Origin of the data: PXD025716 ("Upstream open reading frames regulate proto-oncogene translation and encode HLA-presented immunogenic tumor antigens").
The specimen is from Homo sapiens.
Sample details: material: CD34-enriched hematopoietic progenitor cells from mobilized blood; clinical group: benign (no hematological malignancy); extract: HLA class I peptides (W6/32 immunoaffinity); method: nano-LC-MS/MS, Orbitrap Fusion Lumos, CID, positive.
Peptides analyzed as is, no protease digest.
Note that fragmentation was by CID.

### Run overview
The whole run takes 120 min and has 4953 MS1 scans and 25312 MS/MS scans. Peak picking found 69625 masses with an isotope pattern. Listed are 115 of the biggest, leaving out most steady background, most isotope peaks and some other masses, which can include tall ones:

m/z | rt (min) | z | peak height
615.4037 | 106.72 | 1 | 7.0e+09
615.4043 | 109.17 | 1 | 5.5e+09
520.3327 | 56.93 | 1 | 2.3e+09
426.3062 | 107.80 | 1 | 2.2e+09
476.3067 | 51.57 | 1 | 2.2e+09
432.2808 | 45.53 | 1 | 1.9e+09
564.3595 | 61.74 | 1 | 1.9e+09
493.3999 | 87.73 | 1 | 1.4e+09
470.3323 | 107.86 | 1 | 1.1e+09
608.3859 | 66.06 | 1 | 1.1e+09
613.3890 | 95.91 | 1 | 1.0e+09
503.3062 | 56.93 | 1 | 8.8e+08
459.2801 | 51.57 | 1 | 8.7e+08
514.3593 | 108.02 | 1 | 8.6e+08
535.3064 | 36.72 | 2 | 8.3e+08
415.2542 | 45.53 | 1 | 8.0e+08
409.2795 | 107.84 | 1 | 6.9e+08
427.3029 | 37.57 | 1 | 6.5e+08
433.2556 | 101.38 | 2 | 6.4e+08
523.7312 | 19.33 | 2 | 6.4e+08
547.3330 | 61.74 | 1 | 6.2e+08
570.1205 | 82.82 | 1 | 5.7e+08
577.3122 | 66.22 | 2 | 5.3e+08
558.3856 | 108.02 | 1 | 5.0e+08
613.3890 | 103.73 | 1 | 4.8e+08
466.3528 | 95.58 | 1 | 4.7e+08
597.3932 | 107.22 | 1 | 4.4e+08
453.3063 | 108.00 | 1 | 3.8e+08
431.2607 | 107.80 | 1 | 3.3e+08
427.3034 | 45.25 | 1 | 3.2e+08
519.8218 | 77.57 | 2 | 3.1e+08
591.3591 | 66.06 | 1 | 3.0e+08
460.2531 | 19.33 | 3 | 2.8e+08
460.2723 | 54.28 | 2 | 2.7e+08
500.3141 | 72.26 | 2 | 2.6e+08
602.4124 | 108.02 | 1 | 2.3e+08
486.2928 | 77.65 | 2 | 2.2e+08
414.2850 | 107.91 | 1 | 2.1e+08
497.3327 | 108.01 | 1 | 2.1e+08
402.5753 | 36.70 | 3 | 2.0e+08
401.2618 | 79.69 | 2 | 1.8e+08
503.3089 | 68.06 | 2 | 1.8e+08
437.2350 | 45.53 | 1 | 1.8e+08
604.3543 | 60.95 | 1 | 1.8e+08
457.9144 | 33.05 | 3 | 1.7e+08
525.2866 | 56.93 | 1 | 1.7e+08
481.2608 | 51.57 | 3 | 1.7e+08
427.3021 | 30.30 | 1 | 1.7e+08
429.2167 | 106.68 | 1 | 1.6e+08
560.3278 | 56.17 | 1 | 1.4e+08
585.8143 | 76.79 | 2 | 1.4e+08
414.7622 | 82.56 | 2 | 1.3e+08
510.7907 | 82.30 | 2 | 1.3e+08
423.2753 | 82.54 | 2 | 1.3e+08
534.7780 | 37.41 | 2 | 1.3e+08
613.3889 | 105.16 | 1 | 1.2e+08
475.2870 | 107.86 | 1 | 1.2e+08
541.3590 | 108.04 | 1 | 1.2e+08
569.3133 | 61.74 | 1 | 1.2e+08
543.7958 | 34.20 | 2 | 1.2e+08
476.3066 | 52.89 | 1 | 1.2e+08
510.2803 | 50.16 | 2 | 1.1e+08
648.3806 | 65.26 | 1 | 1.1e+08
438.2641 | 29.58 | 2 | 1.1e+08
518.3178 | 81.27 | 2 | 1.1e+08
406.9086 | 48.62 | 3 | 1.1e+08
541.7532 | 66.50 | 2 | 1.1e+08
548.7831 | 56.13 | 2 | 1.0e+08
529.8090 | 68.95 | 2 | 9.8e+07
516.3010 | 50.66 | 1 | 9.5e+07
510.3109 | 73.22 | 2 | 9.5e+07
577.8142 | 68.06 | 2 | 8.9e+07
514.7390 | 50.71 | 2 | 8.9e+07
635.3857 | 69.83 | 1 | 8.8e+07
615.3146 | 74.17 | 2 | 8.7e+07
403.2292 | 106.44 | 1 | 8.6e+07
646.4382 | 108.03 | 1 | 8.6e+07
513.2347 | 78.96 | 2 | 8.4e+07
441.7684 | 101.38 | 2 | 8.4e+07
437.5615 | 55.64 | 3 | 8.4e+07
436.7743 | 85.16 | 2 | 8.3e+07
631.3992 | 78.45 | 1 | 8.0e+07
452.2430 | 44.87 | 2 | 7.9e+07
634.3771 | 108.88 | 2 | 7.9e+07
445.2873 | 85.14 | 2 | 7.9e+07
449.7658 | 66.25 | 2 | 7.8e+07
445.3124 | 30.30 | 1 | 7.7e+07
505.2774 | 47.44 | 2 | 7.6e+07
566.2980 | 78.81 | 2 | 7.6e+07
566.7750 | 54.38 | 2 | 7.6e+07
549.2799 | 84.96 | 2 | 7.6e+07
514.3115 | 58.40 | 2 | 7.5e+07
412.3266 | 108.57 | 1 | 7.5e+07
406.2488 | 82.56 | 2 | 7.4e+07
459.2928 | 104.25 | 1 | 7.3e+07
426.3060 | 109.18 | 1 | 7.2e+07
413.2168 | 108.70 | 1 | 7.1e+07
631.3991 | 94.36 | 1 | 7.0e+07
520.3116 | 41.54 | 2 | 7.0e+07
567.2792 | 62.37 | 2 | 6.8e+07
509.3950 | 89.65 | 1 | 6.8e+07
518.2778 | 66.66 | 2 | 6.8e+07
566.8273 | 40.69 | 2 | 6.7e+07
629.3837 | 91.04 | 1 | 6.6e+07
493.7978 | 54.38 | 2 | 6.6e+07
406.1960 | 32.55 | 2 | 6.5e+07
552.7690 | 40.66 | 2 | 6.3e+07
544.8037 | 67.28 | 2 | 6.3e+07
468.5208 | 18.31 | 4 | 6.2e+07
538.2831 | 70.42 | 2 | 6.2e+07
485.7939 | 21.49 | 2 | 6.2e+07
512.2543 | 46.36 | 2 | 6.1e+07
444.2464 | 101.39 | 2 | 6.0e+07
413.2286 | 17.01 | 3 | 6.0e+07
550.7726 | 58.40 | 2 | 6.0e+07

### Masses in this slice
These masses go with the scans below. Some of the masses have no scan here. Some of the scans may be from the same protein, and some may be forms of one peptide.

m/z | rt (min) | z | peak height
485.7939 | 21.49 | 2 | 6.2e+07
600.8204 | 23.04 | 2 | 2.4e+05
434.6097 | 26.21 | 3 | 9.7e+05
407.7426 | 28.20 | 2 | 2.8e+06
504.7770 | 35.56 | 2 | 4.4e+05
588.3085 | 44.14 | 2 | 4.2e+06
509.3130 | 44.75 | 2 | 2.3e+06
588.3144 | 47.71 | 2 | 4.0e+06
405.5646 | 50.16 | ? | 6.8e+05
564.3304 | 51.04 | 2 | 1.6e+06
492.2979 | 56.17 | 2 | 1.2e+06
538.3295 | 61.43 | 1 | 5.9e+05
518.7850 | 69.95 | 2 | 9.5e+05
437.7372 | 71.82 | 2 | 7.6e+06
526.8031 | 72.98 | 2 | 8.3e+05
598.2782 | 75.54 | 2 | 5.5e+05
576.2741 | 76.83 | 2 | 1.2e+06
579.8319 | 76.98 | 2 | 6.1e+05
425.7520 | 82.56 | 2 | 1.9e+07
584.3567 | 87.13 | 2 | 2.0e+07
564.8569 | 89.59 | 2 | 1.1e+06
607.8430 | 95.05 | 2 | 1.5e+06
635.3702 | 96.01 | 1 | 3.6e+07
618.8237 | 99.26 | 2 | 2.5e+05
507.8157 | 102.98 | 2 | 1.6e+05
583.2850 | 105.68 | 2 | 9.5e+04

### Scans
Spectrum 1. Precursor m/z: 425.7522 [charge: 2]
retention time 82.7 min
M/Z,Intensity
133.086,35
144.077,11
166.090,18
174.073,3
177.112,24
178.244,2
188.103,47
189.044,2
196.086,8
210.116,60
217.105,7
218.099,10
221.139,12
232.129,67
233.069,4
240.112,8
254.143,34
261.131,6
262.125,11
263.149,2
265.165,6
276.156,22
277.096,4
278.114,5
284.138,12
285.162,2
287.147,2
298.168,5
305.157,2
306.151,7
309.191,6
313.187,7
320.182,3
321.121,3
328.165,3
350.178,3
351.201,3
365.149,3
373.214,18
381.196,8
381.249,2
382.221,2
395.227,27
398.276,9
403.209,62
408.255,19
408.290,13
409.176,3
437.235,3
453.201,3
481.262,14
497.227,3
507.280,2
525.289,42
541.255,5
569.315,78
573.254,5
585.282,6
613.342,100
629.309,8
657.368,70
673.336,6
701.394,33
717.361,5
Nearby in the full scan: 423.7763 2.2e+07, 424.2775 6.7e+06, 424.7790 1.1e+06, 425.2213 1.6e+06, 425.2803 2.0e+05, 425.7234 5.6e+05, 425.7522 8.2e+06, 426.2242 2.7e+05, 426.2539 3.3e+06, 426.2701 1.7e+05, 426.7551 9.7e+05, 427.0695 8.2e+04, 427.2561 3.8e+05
Top hit: no reliable match

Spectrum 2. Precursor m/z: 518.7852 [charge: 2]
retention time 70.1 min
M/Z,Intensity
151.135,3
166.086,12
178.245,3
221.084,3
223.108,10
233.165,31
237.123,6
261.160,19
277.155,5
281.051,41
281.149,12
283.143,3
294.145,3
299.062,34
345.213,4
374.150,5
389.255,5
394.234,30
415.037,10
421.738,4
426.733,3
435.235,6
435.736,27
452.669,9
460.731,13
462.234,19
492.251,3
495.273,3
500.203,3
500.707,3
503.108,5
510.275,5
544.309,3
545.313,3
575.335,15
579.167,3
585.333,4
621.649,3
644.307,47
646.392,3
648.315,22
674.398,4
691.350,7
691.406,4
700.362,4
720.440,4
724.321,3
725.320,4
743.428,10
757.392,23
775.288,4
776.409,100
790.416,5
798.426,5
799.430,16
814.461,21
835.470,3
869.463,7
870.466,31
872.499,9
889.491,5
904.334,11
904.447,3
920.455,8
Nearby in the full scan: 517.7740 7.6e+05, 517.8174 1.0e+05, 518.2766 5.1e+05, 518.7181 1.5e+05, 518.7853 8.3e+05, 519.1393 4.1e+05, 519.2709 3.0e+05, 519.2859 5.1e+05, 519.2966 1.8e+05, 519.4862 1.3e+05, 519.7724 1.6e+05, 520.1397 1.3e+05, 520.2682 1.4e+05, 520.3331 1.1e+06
Top hit: FLKWPAAGF
Reliability: confident
Source protein: Bifunctional polynucleotide phosphatase/kinase (PNKP, Q96T60)
Assignments: y7 (776.409), a2 (233.165), y6 (648.315), b7 (814.461), b2 (261.160), y5 (462.234), b4 (575.335), y1 (166.086), y2 (223.108), b6 (743.428), b3 (389.255), p-NH3++ (510.275), y8 (889.491), y3 (294.145)

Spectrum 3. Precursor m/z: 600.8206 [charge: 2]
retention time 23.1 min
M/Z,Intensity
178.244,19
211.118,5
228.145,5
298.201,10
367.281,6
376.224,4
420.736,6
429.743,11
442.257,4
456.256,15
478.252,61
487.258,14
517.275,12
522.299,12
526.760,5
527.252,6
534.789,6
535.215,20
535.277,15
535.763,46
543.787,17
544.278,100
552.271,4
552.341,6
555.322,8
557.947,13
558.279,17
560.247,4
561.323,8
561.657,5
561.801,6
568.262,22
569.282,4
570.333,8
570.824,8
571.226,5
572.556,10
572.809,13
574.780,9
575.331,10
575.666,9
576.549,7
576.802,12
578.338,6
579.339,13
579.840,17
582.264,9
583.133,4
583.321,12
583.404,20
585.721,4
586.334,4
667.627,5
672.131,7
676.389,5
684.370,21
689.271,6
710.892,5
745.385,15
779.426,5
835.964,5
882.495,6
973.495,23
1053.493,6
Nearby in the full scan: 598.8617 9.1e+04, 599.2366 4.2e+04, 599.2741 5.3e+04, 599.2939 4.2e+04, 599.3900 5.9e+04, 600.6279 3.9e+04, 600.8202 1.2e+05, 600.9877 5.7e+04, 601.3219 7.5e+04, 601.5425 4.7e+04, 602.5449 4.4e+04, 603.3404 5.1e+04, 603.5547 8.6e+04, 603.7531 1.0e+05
Top hit: ARVEVERDNL
Reliability: confident
Source protein: Vimentin (VIM, P08670)
Assignments: b8++ (478.252), y8 (973.495), b6 (684.370), b4 (456.256), y6 (745.385), b9++ (535.277), y8++ (487.258), y4 (517.275), b5 (555.322), b7++ (420.736), b9-NH3++ (526.760), b2-NH3 (211.118), b2 (228.145)

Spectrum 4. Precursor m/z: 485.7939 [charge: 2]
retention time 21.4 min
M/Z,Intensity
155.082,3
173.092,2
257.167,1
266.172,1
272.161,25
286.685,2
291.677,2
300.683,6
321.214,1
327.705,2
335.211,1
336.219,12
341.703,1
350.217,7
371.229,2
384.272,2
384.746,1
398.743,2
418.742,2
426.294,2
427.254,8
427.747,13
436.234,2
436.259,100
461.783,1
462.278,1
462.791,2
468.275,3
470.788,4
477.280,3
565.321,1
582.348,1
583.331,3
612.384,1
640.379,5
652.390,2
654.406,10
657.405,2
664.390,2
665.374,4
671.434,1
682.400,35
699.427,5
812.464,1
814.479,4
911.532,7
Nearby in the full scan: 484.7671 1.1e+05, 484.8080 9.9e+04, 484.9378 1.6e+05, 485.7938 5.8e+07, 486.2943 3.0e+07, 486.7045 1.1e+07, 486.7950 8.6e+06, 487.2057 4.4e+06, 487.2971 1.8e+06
Top hit: RLRSSVPGV
Reliability: confident
Source protein: Vimentin (VIM, P08670)
Assignments: b6-NH3 (682.400), y3 (272.161), b8++ (427.254), b6++ (350.217), b5++ (300.683), b6 (699.427), y8 (814.479), p-NH3++ (477.280), b5-NH3 (583.331), b7++ (398.743), b3 (426.294), b8-NH3++ (418.742), y4 (371.229), b5-H2O++ (291.677), b6-NH3++ (341.703), b5-H2O (582.348), a6 (671.434), b4++ (257.167)

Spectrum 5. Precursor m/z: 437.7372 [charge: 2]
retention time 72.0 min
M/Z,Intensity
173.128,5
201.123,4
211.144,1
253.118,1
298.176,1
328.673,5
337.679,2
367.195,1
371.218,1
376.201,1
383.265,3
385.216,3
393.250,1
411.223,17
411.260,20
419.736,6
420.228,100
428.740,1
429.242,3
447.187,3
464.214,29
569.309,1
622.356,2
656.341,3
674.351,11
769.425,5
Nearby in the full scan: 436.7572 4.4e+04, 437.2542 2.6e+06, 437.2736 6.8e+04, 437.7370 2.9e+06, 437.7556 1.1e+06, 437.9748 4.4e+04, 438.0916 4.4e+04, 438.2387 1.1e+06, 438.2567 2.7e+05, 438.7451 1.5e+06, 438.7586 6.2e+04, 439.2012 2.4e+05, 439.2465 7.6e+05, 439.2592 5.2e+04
Top hit: SLPLPNFS
Reliability: confident
Source protein: Vimentin (VIM, P08670)
Assignments: y4 (464.214), b4 (411.260), y6 (674.351), a2 (173.128), b7 (769.425), b2 (201.123), y6-H2O (656.341), a4 (383.265), y4-NH3 (447.187), b6 (622.356), b4-H2O (393.250), b3 (298.176), int PLPNF (569.309), y2 (253.118)

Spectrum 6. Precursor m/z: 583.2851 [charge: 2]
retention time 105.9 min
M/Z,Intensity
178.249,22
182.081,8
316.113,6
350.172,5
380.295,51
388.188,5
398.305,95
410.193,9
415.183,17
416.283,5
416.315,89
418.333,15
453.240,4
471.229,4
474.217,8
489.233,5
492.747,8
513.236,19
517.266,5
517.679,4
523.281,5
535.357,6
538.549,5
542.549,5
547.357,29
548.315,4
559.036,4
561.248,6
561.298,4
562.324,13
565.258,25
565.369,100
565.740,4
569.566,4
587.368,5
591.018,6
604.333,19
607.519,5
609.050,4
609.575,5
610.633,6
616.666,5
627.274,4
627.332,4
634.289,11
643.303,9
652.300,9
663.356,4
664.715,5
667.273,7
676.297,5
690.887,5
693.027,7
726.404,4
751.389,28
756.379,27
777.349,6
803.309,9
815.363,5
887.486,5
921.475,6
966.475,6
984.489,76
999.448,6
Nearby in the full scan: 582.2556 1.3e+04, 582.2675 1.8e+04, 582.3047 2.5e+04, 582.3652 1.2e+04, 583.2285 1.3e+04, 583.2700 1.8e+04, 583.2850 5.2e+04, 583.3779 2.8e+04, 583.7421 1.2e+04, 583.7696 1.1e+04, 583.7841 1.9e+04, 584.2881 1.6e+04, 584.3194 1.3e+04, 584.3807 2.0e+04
Top hit: (+42.01)-SEGVDLIDIY
Reliability: confident
Source protein: Cleavage and polyadenylation specificity factor subunit 7 (CPSF7, Q8N684)
Assignments: b9 (984.489), y6 (751.389), b7 (756.379), b4 (415.183), y3 (410.193), y1 (182.081), b3 (316.113), b9-H2O (966.475), y4 (523.281)

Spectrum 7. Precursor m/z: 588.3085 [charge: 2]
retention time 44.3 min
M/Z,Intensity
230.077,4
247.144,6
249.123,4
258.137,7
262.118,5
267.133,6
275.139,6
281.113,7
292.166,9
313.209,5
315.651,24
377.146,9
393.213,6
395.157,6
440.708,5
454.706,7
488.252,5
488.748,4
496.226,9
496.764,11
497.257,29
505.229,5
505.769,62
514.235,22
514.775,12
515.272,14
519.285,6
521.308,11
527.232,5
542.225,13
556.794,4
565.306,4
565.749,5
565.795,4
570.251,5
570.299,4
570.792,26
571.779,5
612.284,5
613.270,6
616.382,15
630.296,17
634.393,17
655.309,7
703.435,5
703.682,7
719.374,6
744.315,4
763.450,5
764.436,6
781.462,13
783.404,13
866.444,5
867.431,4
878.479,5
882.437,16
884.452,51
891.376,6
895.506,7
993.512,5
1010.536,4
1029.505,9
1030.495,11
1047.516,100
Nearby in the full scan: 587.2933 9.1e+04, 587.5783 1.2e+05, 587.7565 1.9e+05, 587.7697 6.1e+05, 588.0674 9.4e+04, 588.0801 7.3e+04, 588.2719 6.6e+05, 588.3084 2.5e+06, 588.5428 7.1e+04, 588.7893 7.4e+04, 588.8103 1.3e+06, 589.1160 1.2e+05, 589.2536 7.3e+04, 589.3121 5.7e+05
Top hit: KYTKIFNDF
Reliability: confident
Source protein: Zinc finger MYND domain-containing protein 11 (ZMYND11, Q15326)
Assignments: y8 (1047.516), b8++ (505.769), y7 (884.452), b8-NH3++ (497.257), b5 (634.393), b5-H2O (616.382), y4 (542.225), b6 (781.462), y6 (783.404), b4 (521.308), y8-NH3 (1030.495), b8-H2O++ (496.764), y8-H2O (1029.505), y3-H2O (377.146), b2 (292.166), b7 (895.506), y2 (281.113), y5 (655.309), b6-NH3 (764.436), b3 (393.213), y3 (395.157), b2-NH3 (275.139), y7-H2O (866.444), b8-NH3 (993.512), b7-NH3 (878.479), b6-H2O (763.450), int FN (262.118), y7-NH3 (867.431), int ND (230.077), b8 (1010.536)

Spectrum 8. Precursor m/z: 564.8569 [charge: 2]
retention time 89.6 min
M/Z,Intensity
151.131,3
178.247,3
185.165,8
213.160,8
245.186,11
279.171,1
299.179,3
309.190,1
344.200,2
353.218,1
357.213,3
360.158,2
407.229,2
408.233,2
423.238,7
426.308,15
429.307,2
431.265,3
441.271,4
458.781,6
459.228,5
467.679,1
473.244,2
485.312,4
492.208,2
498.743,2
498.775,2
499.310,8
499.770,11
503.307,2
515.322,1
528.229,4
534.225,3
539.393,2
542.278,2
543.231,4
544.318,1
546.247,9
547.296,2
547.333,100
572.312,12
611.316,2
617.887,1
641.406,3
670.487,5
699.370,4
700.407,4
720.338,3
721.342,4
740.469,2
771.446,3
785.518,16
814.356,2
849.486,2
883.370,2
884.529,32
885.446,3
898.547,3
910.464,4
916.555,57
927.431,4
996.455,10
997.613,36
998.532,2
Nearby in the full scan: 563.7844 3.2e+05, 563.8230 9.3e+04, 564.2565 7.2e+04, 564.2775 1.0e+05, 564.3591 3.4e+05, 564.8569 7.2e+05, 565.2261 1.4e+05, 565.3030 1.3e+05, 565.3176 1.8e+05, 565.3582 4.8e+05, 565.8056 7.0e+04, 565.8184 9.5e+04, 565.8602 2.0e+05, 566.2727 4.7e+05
Top hit: VLMDLKALLL
Reliability: confident
Source protein: Probable ATP-dependent RNA helicase DDX41 (DDX41, Q9UJV9)
Assignments: y8 (916.555), b9 (997.613), b8 (884.529), y7 (785.518), int LKAL (426.308), b5 (572.312), y2 (245.186), b2 (213.160), b9++ (499.310), a2 (185.165), y8++ (458.781), y6 (670.487), b4 (459.228), b6 (700.407), y8-H2O (898.547), int DLK (357.213), b7 (771.446), b3 (344.200), y4 (429.307), int LMDL (473.244), int LMD (360.158), y9++ (515.322), a5 (544.318)
Probable co-eluting peptide: TLINEQWLL [z=2] - y3 (431.265), b6 (699.370), b7 (885.446), b8 (998.532)

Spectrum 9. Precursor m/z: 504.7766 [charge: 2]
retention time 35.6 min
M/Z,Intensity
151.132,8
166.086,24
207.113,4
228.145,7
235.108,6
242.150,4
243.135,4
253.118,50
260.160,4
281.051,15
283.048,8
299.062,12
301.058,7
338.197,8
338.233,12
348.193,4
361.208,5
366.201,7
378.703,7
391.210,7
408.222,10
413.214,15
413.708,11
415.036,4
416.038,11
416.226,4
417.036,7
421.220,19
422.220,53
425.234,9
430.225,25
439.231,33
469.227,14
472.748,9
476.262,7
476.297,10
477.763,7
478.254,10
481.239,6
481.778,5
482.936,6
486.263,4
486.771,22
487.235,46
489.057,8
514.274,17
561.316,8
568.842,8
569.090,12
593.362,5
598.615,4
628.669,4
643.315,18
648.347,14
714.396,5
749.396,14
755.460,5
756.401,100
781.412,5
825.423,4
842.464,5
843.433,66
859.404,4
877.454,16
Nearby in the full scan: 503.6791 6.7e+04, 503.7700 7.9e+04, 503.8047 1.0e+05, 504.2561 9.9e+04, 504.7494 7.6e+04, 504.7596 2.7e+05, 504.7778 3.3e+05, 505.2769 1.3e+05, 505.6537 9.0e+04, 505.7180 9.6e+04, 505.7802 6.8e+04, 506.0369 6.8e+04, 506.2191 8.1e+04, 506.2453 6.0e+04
Top hit: ARYLGSTQL
Reliability: confident
Source protein: Amyloid-beta A4 precursor protein-binding family A member 3 (APBA3, O96018)
Assignments: b8++ (439.231), b8 (877.454), b6 (648.347), b7 (749.396), b5 (561.316), b3 (391.210), b2 (228.145), y3 (361.208), y7 (781.412), y2-H2O (242.150), y2-NH3 (243.135), y2 (260.160)
Probable co-eluting peptide: GRTAQELSF [z=2] - y1 (166.086), y2 (253.118), y3 (366.201), b5 (514.274), b6 (643.315), b7 (756.401), b8 (843.433)

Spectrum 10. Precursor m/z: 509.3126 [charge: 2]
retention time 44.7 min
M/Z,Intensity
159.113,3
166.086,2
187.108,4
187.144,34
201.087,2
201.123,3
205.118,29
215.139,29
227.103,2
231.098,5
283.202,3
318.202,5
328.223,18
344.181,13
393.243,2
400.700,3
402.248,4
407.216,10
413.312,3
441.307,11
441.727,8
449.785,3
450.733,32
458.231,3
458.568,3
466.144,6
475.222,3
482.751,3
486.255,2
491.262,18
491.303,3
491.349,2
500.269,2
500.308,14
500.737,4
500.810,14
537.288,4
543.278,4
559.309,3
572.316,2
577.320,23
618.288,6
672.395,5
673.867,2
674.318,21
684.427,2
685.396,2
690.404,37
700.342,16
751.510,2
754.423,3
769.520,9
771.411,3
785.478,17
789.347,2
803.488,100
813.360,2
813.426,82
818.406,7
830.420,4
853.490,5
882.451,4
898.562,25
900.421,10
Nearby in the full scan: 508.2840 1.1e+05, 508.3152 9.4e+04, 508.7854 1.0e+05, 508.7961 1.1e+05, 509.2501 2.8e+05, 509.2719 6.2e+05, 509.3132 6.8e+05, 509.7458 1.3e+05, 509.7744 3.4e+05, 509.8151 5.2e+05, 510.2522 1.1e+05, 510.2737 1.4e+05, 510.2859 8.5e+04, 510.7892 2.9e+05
Top hit: TLLIKTVET
Reliability: confident
Source protein: Vimentin (VIM, P08670)
Assignments: y7 (803.488), y6 (690.404), a2 (187.144), b2 (215.139), b8 (898.562), y5 (577.320), b3 (328.223), y7-H2O (785.478), p-H2O++ isotope (500.810), p-H2O++ (500.308), b4 (441.307), b7 (769.520), y6-H2O (672.395), y2-H2O (231.098), y7++ (402.248), y5-H2O (559.309), b8++ (449.785), a4 (413.312), int TV (201.123), b7-H2O (751.510), y7-H2O++ (393.243)
Probable co-eluting peptide: KLDADMPEV [z=2] - y3 (344.181), y4 (475.222), b5 (543.278), b6 (674.318)

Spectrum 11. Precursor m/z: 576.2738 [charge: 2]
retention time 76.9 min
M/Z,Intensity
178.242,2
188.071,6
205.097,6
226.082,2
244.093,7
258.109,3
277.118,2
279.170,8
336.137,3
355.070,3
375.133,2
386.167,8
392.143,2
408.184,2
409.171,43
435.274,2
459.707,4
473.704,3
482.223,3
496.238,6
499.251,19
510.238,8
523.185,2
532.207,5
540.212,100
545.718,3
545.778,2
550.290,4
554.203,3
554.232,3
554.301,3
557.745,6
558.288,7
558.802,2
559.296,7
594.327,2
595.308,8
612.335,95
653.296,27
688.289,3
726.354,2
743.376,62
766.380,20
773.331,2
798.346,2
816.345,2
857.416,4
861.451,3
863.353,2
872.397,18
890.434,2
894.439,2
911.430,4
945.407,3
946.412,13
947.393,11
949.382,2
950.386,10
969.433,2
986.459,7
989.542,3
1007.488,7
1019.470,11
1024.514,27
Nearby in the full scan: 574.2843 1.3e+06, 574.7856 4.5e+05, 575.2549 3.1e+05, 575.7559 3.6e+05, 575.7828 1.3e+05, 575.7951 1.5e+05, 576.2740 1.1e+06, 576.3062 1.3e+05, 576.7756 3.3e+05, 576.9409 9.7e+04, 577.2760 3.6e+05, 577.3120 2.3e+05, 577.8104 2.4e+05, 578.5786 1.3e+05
Top hit: GEAQLLMNEF
Reliability: confident
Source protein: Peptidyl-prolyl cis-trans isomerase FKBP5 (FKBP5, Q13451)
Assignments: y4 (540.212), b6 (612.335), b7 (743.376), y3 (409.171), y5 (653.296), y6 (766.380), b5 (499.251), b4 (386.167), b6-NH3 (595.308), b9 (986.459), int NE (244.093), b8 (857.416), b5-NH3 (482.223), b3 (258.109), y4-NH3 (523.185), int NE-H2O (226.082), y7 (894.439), b7-NH3 (726.354), b9-NH3 (969.433), b6-H2O (594.327), y3-NH3 (392.143), y2-H2O (277.118), int MNE (375.133)

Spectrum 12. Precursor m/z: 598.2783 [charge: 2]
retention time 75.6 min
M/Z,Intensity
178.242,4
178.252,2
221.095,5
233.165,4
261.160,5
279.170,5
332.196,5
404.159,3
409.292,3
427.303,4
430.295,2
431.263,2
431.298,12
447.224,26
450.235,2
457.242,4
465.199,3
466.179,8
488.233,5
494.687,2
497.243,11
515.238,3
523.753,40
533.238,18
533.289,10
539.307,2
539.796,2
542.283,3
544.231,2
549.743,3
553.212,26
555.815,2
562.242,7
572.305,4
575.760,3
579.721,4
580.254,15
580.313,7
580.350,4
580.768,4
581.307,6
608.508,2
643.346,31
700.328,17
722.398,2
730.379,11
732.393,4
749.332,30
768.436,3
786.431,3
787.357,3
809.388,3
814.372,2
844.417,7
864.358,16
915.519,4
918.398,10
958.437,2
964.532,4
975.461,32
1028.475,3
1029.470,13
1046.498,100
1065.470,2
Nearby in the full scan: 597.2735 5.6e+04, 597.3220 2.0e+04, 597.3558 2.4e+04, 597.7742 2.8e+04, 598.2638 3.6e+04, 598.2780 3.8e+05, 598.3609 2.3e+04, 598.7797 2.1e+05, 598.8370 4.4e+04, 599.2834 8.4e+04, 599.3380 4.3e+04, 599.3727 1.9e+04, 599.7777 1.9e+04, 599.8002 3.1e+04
Top hit: FLADPVSNMAM
Reliability: confident
Source protein: Protein YIF1B (YIF1B, Q5BJH7)
Assignments: b10 (1046.498), b9 (975.461), b6 (643.346), y7 (749.332), y5 (553.212), b4 (447.224), y8 (864.358), b10-NH3 (1029.470), b7 (730.379), y4 (466.179), b8 (844.417), b3 (332.196), y2 (221.095), b2 (261.160), a2 (233.165), int SNMA (404.159), b9-NH3 (958.437)

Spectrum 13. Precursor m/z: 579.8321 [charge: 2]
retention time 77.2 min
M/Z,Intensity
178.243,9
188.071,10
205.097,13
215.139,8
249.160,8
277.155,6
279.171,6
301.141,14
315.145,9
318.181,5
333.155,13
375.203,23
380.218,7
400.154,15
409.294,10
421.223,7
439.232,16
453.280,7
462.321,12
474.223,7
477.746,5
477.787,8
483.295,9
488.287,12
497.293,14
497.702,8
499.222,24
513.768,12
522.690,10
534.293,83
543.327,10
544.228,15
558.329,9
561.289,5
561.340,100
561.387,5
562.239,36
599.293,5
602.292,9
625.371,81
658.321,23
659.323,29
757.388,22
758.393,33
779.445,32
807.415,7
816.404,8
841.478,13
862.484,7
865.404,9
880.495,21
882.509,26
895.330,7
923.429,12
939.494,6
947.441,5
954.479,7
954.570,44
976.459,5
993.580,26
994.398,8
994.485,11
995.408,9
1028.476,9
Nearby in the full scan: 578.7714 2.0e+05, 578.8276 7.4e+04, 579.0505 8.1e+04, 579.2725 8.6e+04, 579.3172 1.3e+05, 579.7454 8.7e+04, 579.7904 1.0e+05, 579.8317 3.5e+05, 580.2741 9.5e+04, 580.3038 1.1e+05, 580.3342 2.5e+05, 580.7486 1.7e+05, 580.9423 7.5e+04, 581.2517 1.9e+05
Top hit: LYNKFITLF
Reliability: probable
Source protein: AMSH-like protease (STAMBPL1, Q96FJ0)
Assignments: b6 (779.445), y7 (882.509), b8 (993.580), b7 (880.495), b8++ (497.293), b8-H2O++ (488.287), a2 (249.160), y3 (380.218), b7-H2O (862.484), b2 (277.155), y2 (279.171)
Probable co-eluting peptide: KEYIPPLIW [z=2] - y1 (205.097), y2 (318.181), b4 (534.293), y5 (625.371), b7 (841.478), b8 (954.570)

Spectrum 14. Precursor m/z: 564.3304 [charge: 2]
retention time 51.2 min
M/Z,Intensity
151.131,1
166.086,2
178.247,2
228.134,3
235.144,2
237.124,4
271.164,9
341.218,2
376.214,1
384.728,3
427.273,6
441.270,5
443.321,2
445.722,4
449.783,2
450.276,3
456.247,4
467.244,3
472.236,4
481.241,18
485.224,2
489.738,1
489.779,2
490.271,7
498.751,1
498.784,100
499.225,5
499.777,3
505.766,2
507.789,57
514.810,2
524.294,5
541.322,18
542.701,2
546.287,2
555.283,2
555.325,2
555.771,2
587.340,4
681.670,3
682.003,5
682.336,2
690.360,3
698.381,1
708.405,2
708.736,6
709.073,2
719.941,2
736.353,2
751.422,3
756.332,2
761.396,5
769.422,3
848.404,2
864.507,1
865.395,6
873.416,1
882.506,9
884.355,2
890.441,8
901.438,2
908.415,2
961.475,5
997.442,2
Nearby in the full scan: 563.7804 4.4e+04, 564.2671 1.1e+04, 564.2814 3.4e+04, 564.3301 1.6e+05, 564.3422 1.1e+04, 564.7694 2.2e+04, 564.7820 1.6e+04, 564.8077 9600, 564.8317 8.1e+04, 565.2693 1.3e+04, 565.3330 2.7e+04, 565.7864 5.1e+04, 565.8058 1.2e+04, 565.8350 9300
Top hit: RRIDLNLDI
Reliability: confident
Source protein: Dual specificity mitogen-activated protein kinase kinase 7 (MAP2K7, O14733)
Assignments: b8++ (498.784), b4 (541.322), b4++ (271.164), b8-NH3++ (490.271), b7++ (441.270), b4-NH3 (524.294), y4-H2O (456.247), y5 (587.340), b6-NH3 (751.422), b6++ (384.728), int LN (228.134), p-H2O++ (555.325), int LNL (341.218), b8-H2O++ (489.779), b6-NH3++ (376.214), b7-NH3 (864.507)

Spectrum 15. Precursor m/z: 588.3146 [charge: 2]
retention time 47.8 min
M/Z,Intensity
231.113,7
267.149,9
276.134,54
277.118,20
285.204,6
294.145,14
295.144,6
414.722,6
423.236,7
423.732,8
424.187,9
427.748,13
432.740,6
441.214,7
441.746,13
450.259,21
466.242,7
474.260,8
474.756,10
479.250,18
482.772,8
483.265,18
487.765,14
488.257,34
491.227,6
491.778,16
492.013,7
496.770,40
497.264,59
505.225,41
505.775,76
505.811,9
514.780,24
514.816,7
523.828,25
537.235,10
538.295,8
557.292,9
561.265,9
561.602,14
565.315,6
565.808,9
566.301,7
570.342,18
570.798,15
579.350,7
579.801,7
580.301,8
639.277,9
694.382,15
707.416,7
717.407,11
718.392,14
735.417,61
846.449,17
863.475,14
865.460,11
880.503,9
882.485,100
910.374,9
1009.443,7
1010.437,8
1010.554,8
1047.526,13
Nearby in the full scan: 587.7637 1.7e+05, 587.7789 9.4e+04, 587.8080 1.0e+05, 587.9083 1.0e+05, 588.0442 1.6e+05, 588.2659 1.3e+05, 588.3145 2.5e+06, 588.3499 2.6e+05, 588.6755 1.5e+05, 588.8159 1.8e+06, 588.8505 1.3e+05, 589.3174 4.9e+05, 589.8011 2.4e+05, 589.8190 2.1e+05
Top hit: KRTTTFFQF
Reliability: confident
Source protein: ATP-dependent RNA helicase DDX18 (DDX18, Q9NVP1)
Assignments: b7 (882.485), b8++ (505.775), b6 (735.417), b8-NH3++ (497.264), y2-H2O (276.134), b8-H2O++ (496.770), y2-NH3 (277.118), b5-H2O (570.342), b6-NH3 (718.392), y2 (294.145), y8 (1047.526), b7++ (441.746), b6-H2O (717.407), b7-NH3 (865.460), y3-NH3 (424.187), int FF-CO (267.149), p-NH3++ isotope (580.301), a6 (707.416), y3 (441.214), p-NH3++ (579.801), int FF (295.144), b2 (285.204), b7-H2O++ (432.740)

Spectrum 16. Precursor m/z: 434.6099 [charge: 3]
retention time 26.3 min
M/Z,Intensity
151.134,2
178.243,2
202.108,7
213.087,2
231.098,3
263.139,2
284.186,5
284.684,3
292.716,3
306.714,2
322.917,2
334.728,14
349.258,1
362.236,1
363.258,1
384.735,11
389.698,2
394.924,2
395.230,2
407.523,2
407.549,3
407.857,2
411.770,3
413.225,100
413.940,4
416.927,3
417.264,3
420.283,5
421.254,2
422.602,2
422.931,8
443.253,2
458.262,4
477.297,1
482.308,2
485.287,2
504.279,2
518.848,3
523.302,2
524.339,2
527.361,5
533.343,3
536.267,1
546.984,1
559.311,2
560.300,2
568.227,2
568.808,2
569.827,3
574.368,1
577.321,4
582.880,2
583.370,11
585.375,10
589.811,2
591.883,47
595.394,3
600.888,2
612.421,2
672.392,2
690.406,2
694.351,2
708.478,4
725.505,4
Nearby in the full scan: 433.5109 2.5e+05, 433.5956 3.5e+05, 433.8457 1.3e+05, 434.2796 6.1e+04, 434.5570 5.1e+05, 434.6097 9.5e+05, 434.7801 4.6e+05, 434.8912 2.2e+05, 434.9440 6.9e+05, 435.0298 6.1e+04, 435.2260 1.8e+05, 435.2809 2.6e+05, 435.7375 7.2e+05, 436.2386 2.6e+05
Compared with scan 10, the neutral mass is about 284.20 Da heavier. The peaks in common include scan 10's y5 and y6. Shifted by that mass, divided by the ion's charge: scan 10's b3 to 612.421 (b5 here), b4 to 725.505 (b6 here), b8++ to 591.883 (b10++ here).
Top hit: KRTLLIKTVET
Reliability: probable
Source protein: Vimentin (VIM, P08670)
Assignments: b10++ (591.883), b10-NH3++ (583.370), b9++ (527.361), b6 (725.505), int KTVE (458.262), b6-NH3 (708.478), y5 (577.321), b5-NH3 (595.394), b9-NH3++ (518.848), y2-H2O (231.098), y6 (690.406), b10-H2O++ (582.880), y5-H2O (559.311), b4-NH3 (482.308), b5++ (306.714), y5-NH3 (560.300), y6-H2O (672.392), b5 (612.421), b6++ (363.258)

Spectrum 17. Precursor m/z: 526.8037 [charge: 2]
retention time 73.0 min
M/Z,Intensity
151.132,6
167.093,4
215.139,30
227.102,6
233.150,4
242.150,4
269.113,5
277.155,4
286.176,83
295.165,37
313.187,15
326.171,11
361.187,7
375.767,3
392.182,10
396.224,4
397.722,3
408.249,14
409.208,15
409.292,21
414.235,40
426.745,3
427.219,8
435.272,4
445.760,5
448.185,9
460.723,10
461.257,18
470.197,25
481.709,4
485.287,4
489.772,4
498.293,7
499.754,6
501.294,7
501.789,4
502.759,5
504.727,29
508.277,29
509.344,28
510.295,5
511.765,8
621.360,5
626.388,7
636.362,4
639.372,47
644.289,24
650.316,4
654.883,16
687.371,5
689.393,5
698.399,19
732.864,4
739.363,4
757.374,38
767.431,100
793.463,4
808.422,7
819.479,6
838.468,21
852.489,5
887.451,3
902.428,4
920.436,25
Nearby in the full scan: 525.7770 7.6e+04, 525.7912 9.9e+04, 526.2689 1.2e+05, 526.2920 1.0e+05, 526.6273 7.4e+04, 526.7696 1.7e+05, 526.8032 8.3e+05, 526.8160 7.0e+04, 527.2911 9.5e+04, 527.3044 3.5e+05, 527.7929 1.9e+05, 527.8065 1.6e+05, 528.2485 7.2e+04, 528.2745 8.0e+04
Top hit: SLPEVLQAPV
Reliability: confident
Source protein: Trem-like transcript 1 protein (TREML1, Q86YW5)
Assignments: b7 (767.431), y3 (286.176), b6 (639.372), y4 (414.235), y2 (215.139), b5-H2O (508.277), b8 (838.468), int LQA (313.187), b4-H2O (409.208), int PEV (326.171), b4 (427.219), y6 (626.388), int PE (227.102), b6-H2O (621.360), y5-NH3 (510.295), y8 (852.489), int LQ (242.150), y4-H2O (396.224)
Probable co-eluting peptide: AQSELDIYL [z=2] - y2 (295.165), y3 (408.249), y5 (636.362), b6 (644.289), b7 (757.374), b8 (920.436)

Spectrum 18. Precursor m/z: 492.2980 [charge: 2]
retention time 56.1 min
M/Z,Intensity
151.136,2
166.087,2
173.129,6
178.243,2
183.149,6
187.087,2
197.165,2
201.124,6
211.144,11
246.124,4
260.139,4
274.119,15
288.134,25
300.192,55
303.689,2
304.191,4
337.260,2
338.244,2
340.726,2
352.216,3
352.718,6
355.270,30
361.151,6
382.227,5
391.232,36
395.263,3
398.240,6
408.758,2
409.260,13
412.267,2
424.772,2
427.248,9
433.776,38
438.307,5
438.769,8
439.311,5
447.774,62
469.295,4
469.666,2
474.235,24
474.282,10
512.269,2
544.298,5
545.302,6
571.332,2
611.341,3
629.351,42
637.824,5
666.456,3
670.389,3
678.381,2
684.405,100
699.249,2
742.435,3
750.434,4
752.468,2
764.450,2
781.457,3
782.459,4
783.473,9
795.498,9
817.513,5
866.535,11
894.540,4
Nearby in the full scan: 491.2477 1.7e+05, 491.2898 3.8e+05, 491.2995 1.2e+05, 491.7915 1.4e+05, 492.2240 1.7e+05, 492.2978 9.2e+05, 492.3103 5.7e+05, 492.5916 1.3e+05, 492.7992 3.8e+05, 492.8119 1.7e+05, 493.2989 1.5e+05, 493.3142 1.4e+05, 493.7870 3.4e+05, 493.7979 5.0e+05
Top hit: SLLRDVPLA
Reliability: confident
Source protein: Mid1-interacting protein 1 (MID1IP1, Q9NPA3)
Assignments: b6 (684.405), b8++ (447.774), y3 (300.192), b7++ (391.232), int PL (211.144), y7 (783.473), b8-H2O++ (438.769), b2 (201.124), a2 (173.129), int PL-CO (183.149), b7-H2O++ (382.227), b8 (894.540), y6 (670.389), b7 (781.457)

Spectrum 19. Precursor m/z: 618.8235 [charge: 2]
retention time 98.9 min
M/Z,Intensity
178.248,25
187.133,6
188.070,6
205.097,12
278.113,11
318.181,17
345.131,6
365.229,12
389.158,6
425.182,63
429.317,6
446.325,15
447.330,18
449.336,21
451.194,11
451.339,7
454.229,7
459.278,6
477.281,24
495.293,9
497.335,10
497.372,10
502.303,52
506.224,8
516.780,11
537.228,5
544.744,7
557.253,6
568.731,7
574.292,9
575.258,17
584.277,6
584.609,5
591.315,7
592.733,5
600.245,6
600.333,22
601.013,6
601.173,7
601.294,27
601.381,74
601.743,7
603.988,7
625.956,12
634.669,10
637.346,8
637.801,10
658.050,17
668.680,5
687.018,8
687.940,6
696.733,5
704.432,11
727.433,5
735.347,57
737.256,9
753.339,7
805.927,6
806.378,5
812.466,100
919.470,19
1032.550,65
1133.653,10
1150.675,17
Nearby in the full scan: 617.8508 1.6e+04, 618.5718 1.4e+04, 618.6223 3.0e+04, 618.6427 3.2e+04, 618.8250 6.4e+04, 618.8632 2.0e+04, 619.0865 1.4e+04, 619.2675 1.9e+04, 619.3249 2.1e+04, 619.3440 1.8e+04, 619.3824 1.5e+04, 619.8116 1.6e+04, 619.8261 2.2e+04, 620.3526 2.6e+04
Top hit: NYFPGGVALIW
Reliability: confident
Source protein: Protein phosphatase Slingshot homolog 1 (SSH1, Q8WYL5)
Assignments: y8 (812.466), b10 (1032.550), b3 (425.182), b7 (735.347), y4 (502.303), b9 (919.470), y2 (318.181), y1 (205.097), b2 (278.113), int PGGVAL (495.293), b8 (806.378)

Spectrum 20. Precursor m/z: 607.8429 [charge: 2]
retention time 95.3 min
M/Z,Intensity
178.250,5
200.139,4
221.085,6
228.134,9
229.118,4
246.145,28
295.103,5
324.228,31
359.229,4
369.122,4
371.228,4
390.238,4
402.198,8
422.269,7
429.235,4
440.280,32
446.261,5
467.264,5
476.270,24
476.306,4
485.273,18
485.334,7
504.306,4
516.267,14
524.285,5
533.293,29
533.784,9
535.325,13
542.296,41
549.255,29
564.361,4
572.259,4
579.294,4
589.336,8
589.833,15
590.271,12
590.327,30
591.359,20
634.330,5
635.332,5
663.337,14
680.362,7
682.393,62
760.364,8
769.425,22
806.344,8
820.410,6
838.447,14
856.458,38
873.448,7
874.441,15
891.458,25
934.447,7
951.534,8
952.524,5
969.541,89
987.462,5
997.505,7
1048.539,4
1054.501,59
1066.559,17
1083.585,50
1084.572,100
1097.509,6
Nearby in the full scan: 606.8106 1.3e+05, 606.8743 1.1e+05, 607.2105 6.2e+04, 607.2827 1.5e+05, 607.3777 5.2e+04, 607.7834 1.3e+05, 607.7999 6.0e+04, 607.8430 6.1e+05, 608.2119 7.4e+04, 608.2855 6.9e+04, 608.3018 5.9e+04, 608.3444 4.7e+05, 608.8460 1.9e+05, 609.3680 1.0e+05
Top hit: LPLPNFSSLNL
Reliability: probable
Source protein: Vimentin (VIM, P08670)
Assignments: y10-NH3 (1084.572), b9 (969.541), b6 (682.393), b10 (1083.585), b8 (856.458), b3 (324.228), y5 (533.293), y2 (246.145), y8 (891.458), b7 (769.425), b10-NH3 (1066.559), b8-H2O (838.447), y6-NH3 (663.337), y5-NH3 (516.267), b5 (535.325), y2-H2O (228.134), int SSLN (402.198), b9-H2O (951.534), y8-H2O (873.448), y6 (680.362), b9-NH3 (952.524), y4 (446.261), y2-NH3 (229.118), y3 (359.229), y4-NH3 (429.235)

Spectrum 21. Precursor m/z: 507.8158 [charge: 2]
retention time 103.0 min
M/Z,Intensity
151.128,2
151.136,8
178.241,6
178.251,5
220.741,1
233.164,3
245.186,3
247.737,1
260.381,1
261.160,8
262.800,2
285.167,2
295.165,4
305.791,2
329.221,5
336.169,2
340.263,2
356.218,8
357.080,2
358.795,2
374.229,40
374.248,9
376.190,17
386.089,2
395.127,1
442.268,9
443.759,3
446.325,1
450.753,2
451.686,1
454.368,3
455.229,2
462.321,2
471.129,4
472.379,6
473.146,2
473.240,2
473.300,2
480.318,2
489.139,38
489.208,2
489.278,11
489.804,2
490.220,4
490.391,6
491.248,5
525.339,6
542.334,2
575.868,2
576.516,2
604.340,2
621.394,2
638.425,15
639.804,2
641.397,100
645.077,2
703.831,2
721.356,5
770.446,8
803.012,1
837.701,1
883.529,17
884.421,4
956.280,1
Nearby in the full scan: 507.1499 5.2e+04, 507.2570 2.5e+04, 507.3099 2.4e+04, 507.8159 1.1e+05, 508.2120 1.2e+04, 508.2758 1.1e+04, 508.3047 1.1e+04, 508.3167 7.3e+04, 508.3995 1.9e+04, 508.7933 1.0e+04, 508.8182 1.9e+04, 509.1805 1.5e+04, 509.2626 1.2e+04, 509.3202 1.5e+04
Top hit: FLIPAVELI
Reliability: confident
Source protein: ATP-dependent RNA helicase DDX18 (DDX18, Q9NVP1)
Assignments: b6 (641.397), y3 (374.229), b8 (883.529), b3 (374.248), y3-H2O (356.218), b2 (261.160), b7 (770.446), y2 (245.186), a2 (233.164), b5 (542.334), y4 (473.300)

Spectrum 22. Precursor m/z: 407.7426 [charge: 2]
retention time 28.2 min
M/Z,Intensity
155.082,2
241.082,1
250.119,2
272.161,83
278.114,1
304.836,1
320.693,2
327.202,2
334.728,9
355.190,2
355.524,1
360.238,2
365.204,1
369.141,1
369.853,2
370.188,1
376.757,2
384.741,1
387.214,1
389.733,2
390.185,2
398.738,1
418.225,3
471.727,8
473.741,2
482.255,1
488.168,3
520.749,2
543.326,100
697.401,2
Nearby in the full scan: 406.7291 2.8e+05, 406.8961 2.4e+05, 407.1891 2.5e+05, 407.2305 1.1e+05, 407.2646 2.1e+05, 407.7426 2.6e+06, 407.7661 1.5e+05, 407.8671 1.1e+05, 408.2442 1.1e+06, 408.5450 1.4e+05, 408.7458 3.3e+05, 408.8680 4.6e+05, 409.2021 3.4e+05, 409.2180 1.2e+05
Relative to scan 4, the neutral mass is about 156.10 Da lighter. The peaks in common include scan 4's y3. Moved by the same mass, divided by the ion's charge: scan 4's b6 to 543.326 (b5 here), b7++ to 320.693 (b6++ here).
Top hit: LRSSVPGV
Reliability: probable
Source protein: Vimentin (VIM, P08670)
Assignments: b5 (543.326), y3 (272.161), b6++ (320.693), b7 (697.401), int PG (155.082), p-H2O++ (398.738)

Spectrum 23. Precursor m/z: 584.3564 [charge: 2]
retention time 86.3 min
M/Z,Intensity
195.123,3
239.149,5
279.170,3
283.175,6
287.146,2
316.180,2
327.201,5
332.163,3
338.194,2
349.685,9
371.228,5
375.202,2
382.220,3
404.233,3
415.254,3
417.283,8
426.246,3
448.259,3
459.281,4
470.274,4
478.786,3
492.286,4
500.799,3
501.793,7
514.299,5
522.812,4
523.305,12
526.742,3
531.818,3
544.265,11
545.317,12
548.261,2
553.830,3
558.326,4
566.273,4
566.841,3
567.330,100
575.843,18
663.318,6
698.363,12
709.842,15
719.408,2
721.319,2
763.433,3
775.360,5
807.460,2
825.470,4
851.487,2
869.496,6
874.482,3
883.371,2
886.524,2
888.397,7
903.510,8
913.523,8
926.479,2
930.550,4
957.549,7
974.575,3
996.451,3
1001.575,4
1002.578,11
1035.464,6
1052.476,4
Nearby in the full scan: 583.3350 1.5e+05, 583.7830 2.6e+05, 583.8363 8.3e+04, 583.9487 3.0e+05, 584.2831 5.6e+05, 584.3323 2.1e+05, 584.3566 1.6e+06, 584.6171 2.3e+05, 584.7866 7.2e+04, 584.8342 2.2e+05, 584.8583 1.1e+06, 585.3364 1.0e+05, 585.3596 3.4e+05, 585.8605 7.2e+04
Top hit: no peptide assigned

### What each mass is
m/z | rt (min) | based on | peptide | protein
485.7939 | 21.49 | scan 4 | RLRSSVPGV | VIM
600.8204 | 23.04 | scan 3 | ARVEVERDNL | VIM
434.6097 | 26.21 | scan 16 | KRTLLIKTVET | VIM
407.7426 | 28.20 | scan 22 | LRSSVPGV | VIM
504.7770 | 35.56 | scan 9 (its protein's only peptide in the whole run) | ARYLGSTQL | APBA3 (rests on one peptide)
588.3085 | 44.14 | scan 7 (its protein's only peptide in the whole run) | KYTKIFNDF | ZMYND11 (rests on one peptide)
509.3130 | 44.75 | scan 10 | TLLIKTVET | VIM
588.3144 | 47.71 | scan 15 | KRTTTFFQF | DDX18
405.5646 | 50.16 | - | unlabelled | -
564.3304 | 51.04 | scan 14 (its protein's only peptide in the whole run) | RRIDLNLDI | MAP2K7 (rests on one peptide)
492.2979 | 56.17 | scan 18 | SLLRDVPLA | MID1IP1
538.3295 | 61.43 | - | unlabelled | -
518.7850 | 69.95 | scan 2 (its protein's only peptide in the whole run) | FLKWPAAGF | PNKP (rests on one peptide)
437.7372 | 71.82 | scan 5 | SLPLPNFS | VIM
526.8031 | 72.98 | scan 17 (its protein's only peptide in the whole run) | SLPEVLQAPV | TREML1 (rests on one peptide)
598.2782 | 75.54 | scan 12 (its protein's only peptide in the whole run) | FLADPVSNMAM | YIF1B (rests on one peptide)
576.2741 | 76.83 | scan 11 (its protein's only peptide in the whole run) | GEAQLLMNEF | FKBP5 (rests on one peptide)
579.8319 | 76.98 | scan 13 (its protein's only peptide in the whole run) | LYNKFITLF | STAMBPL1 (rests on one peptide)
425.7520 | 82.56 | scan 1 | unlabelled | -
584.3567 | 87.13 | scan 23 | probably an ethoxylated polymer, one of a series with steps of C2H4O | -
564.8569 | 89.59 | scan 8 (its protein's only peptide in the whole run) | VLMDLKALLL | DDX41 (rests on one peptide)
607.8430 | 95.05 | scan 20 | LPLPNFSSLNL | VIM
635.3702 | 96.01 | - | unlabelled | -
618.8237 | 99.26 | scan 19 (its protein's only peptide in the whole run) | NYFPGGVALIW | SSH1 (rests on one peptide)
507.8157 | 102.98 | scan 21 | FLIPAVELI | DDX18
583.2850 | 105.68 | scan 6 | (+42.01)-SEGVDLIDIY | CPSF7

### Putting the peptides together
- Scans 3, 4, 5, 10, 16, 20 and 22: 7 peptides of Vimentin (VIM, P08670). These scans cover residues 69-77, 169-178, 412-423 and 439-449 of its 466 residues.
- Scans 15 and 21: 2 peptides of ATP-dependent RNA helicase DDX18 (DDX18, Q9NVP1). These scans cover residues 233-241 and 463-471 of its 670 residues.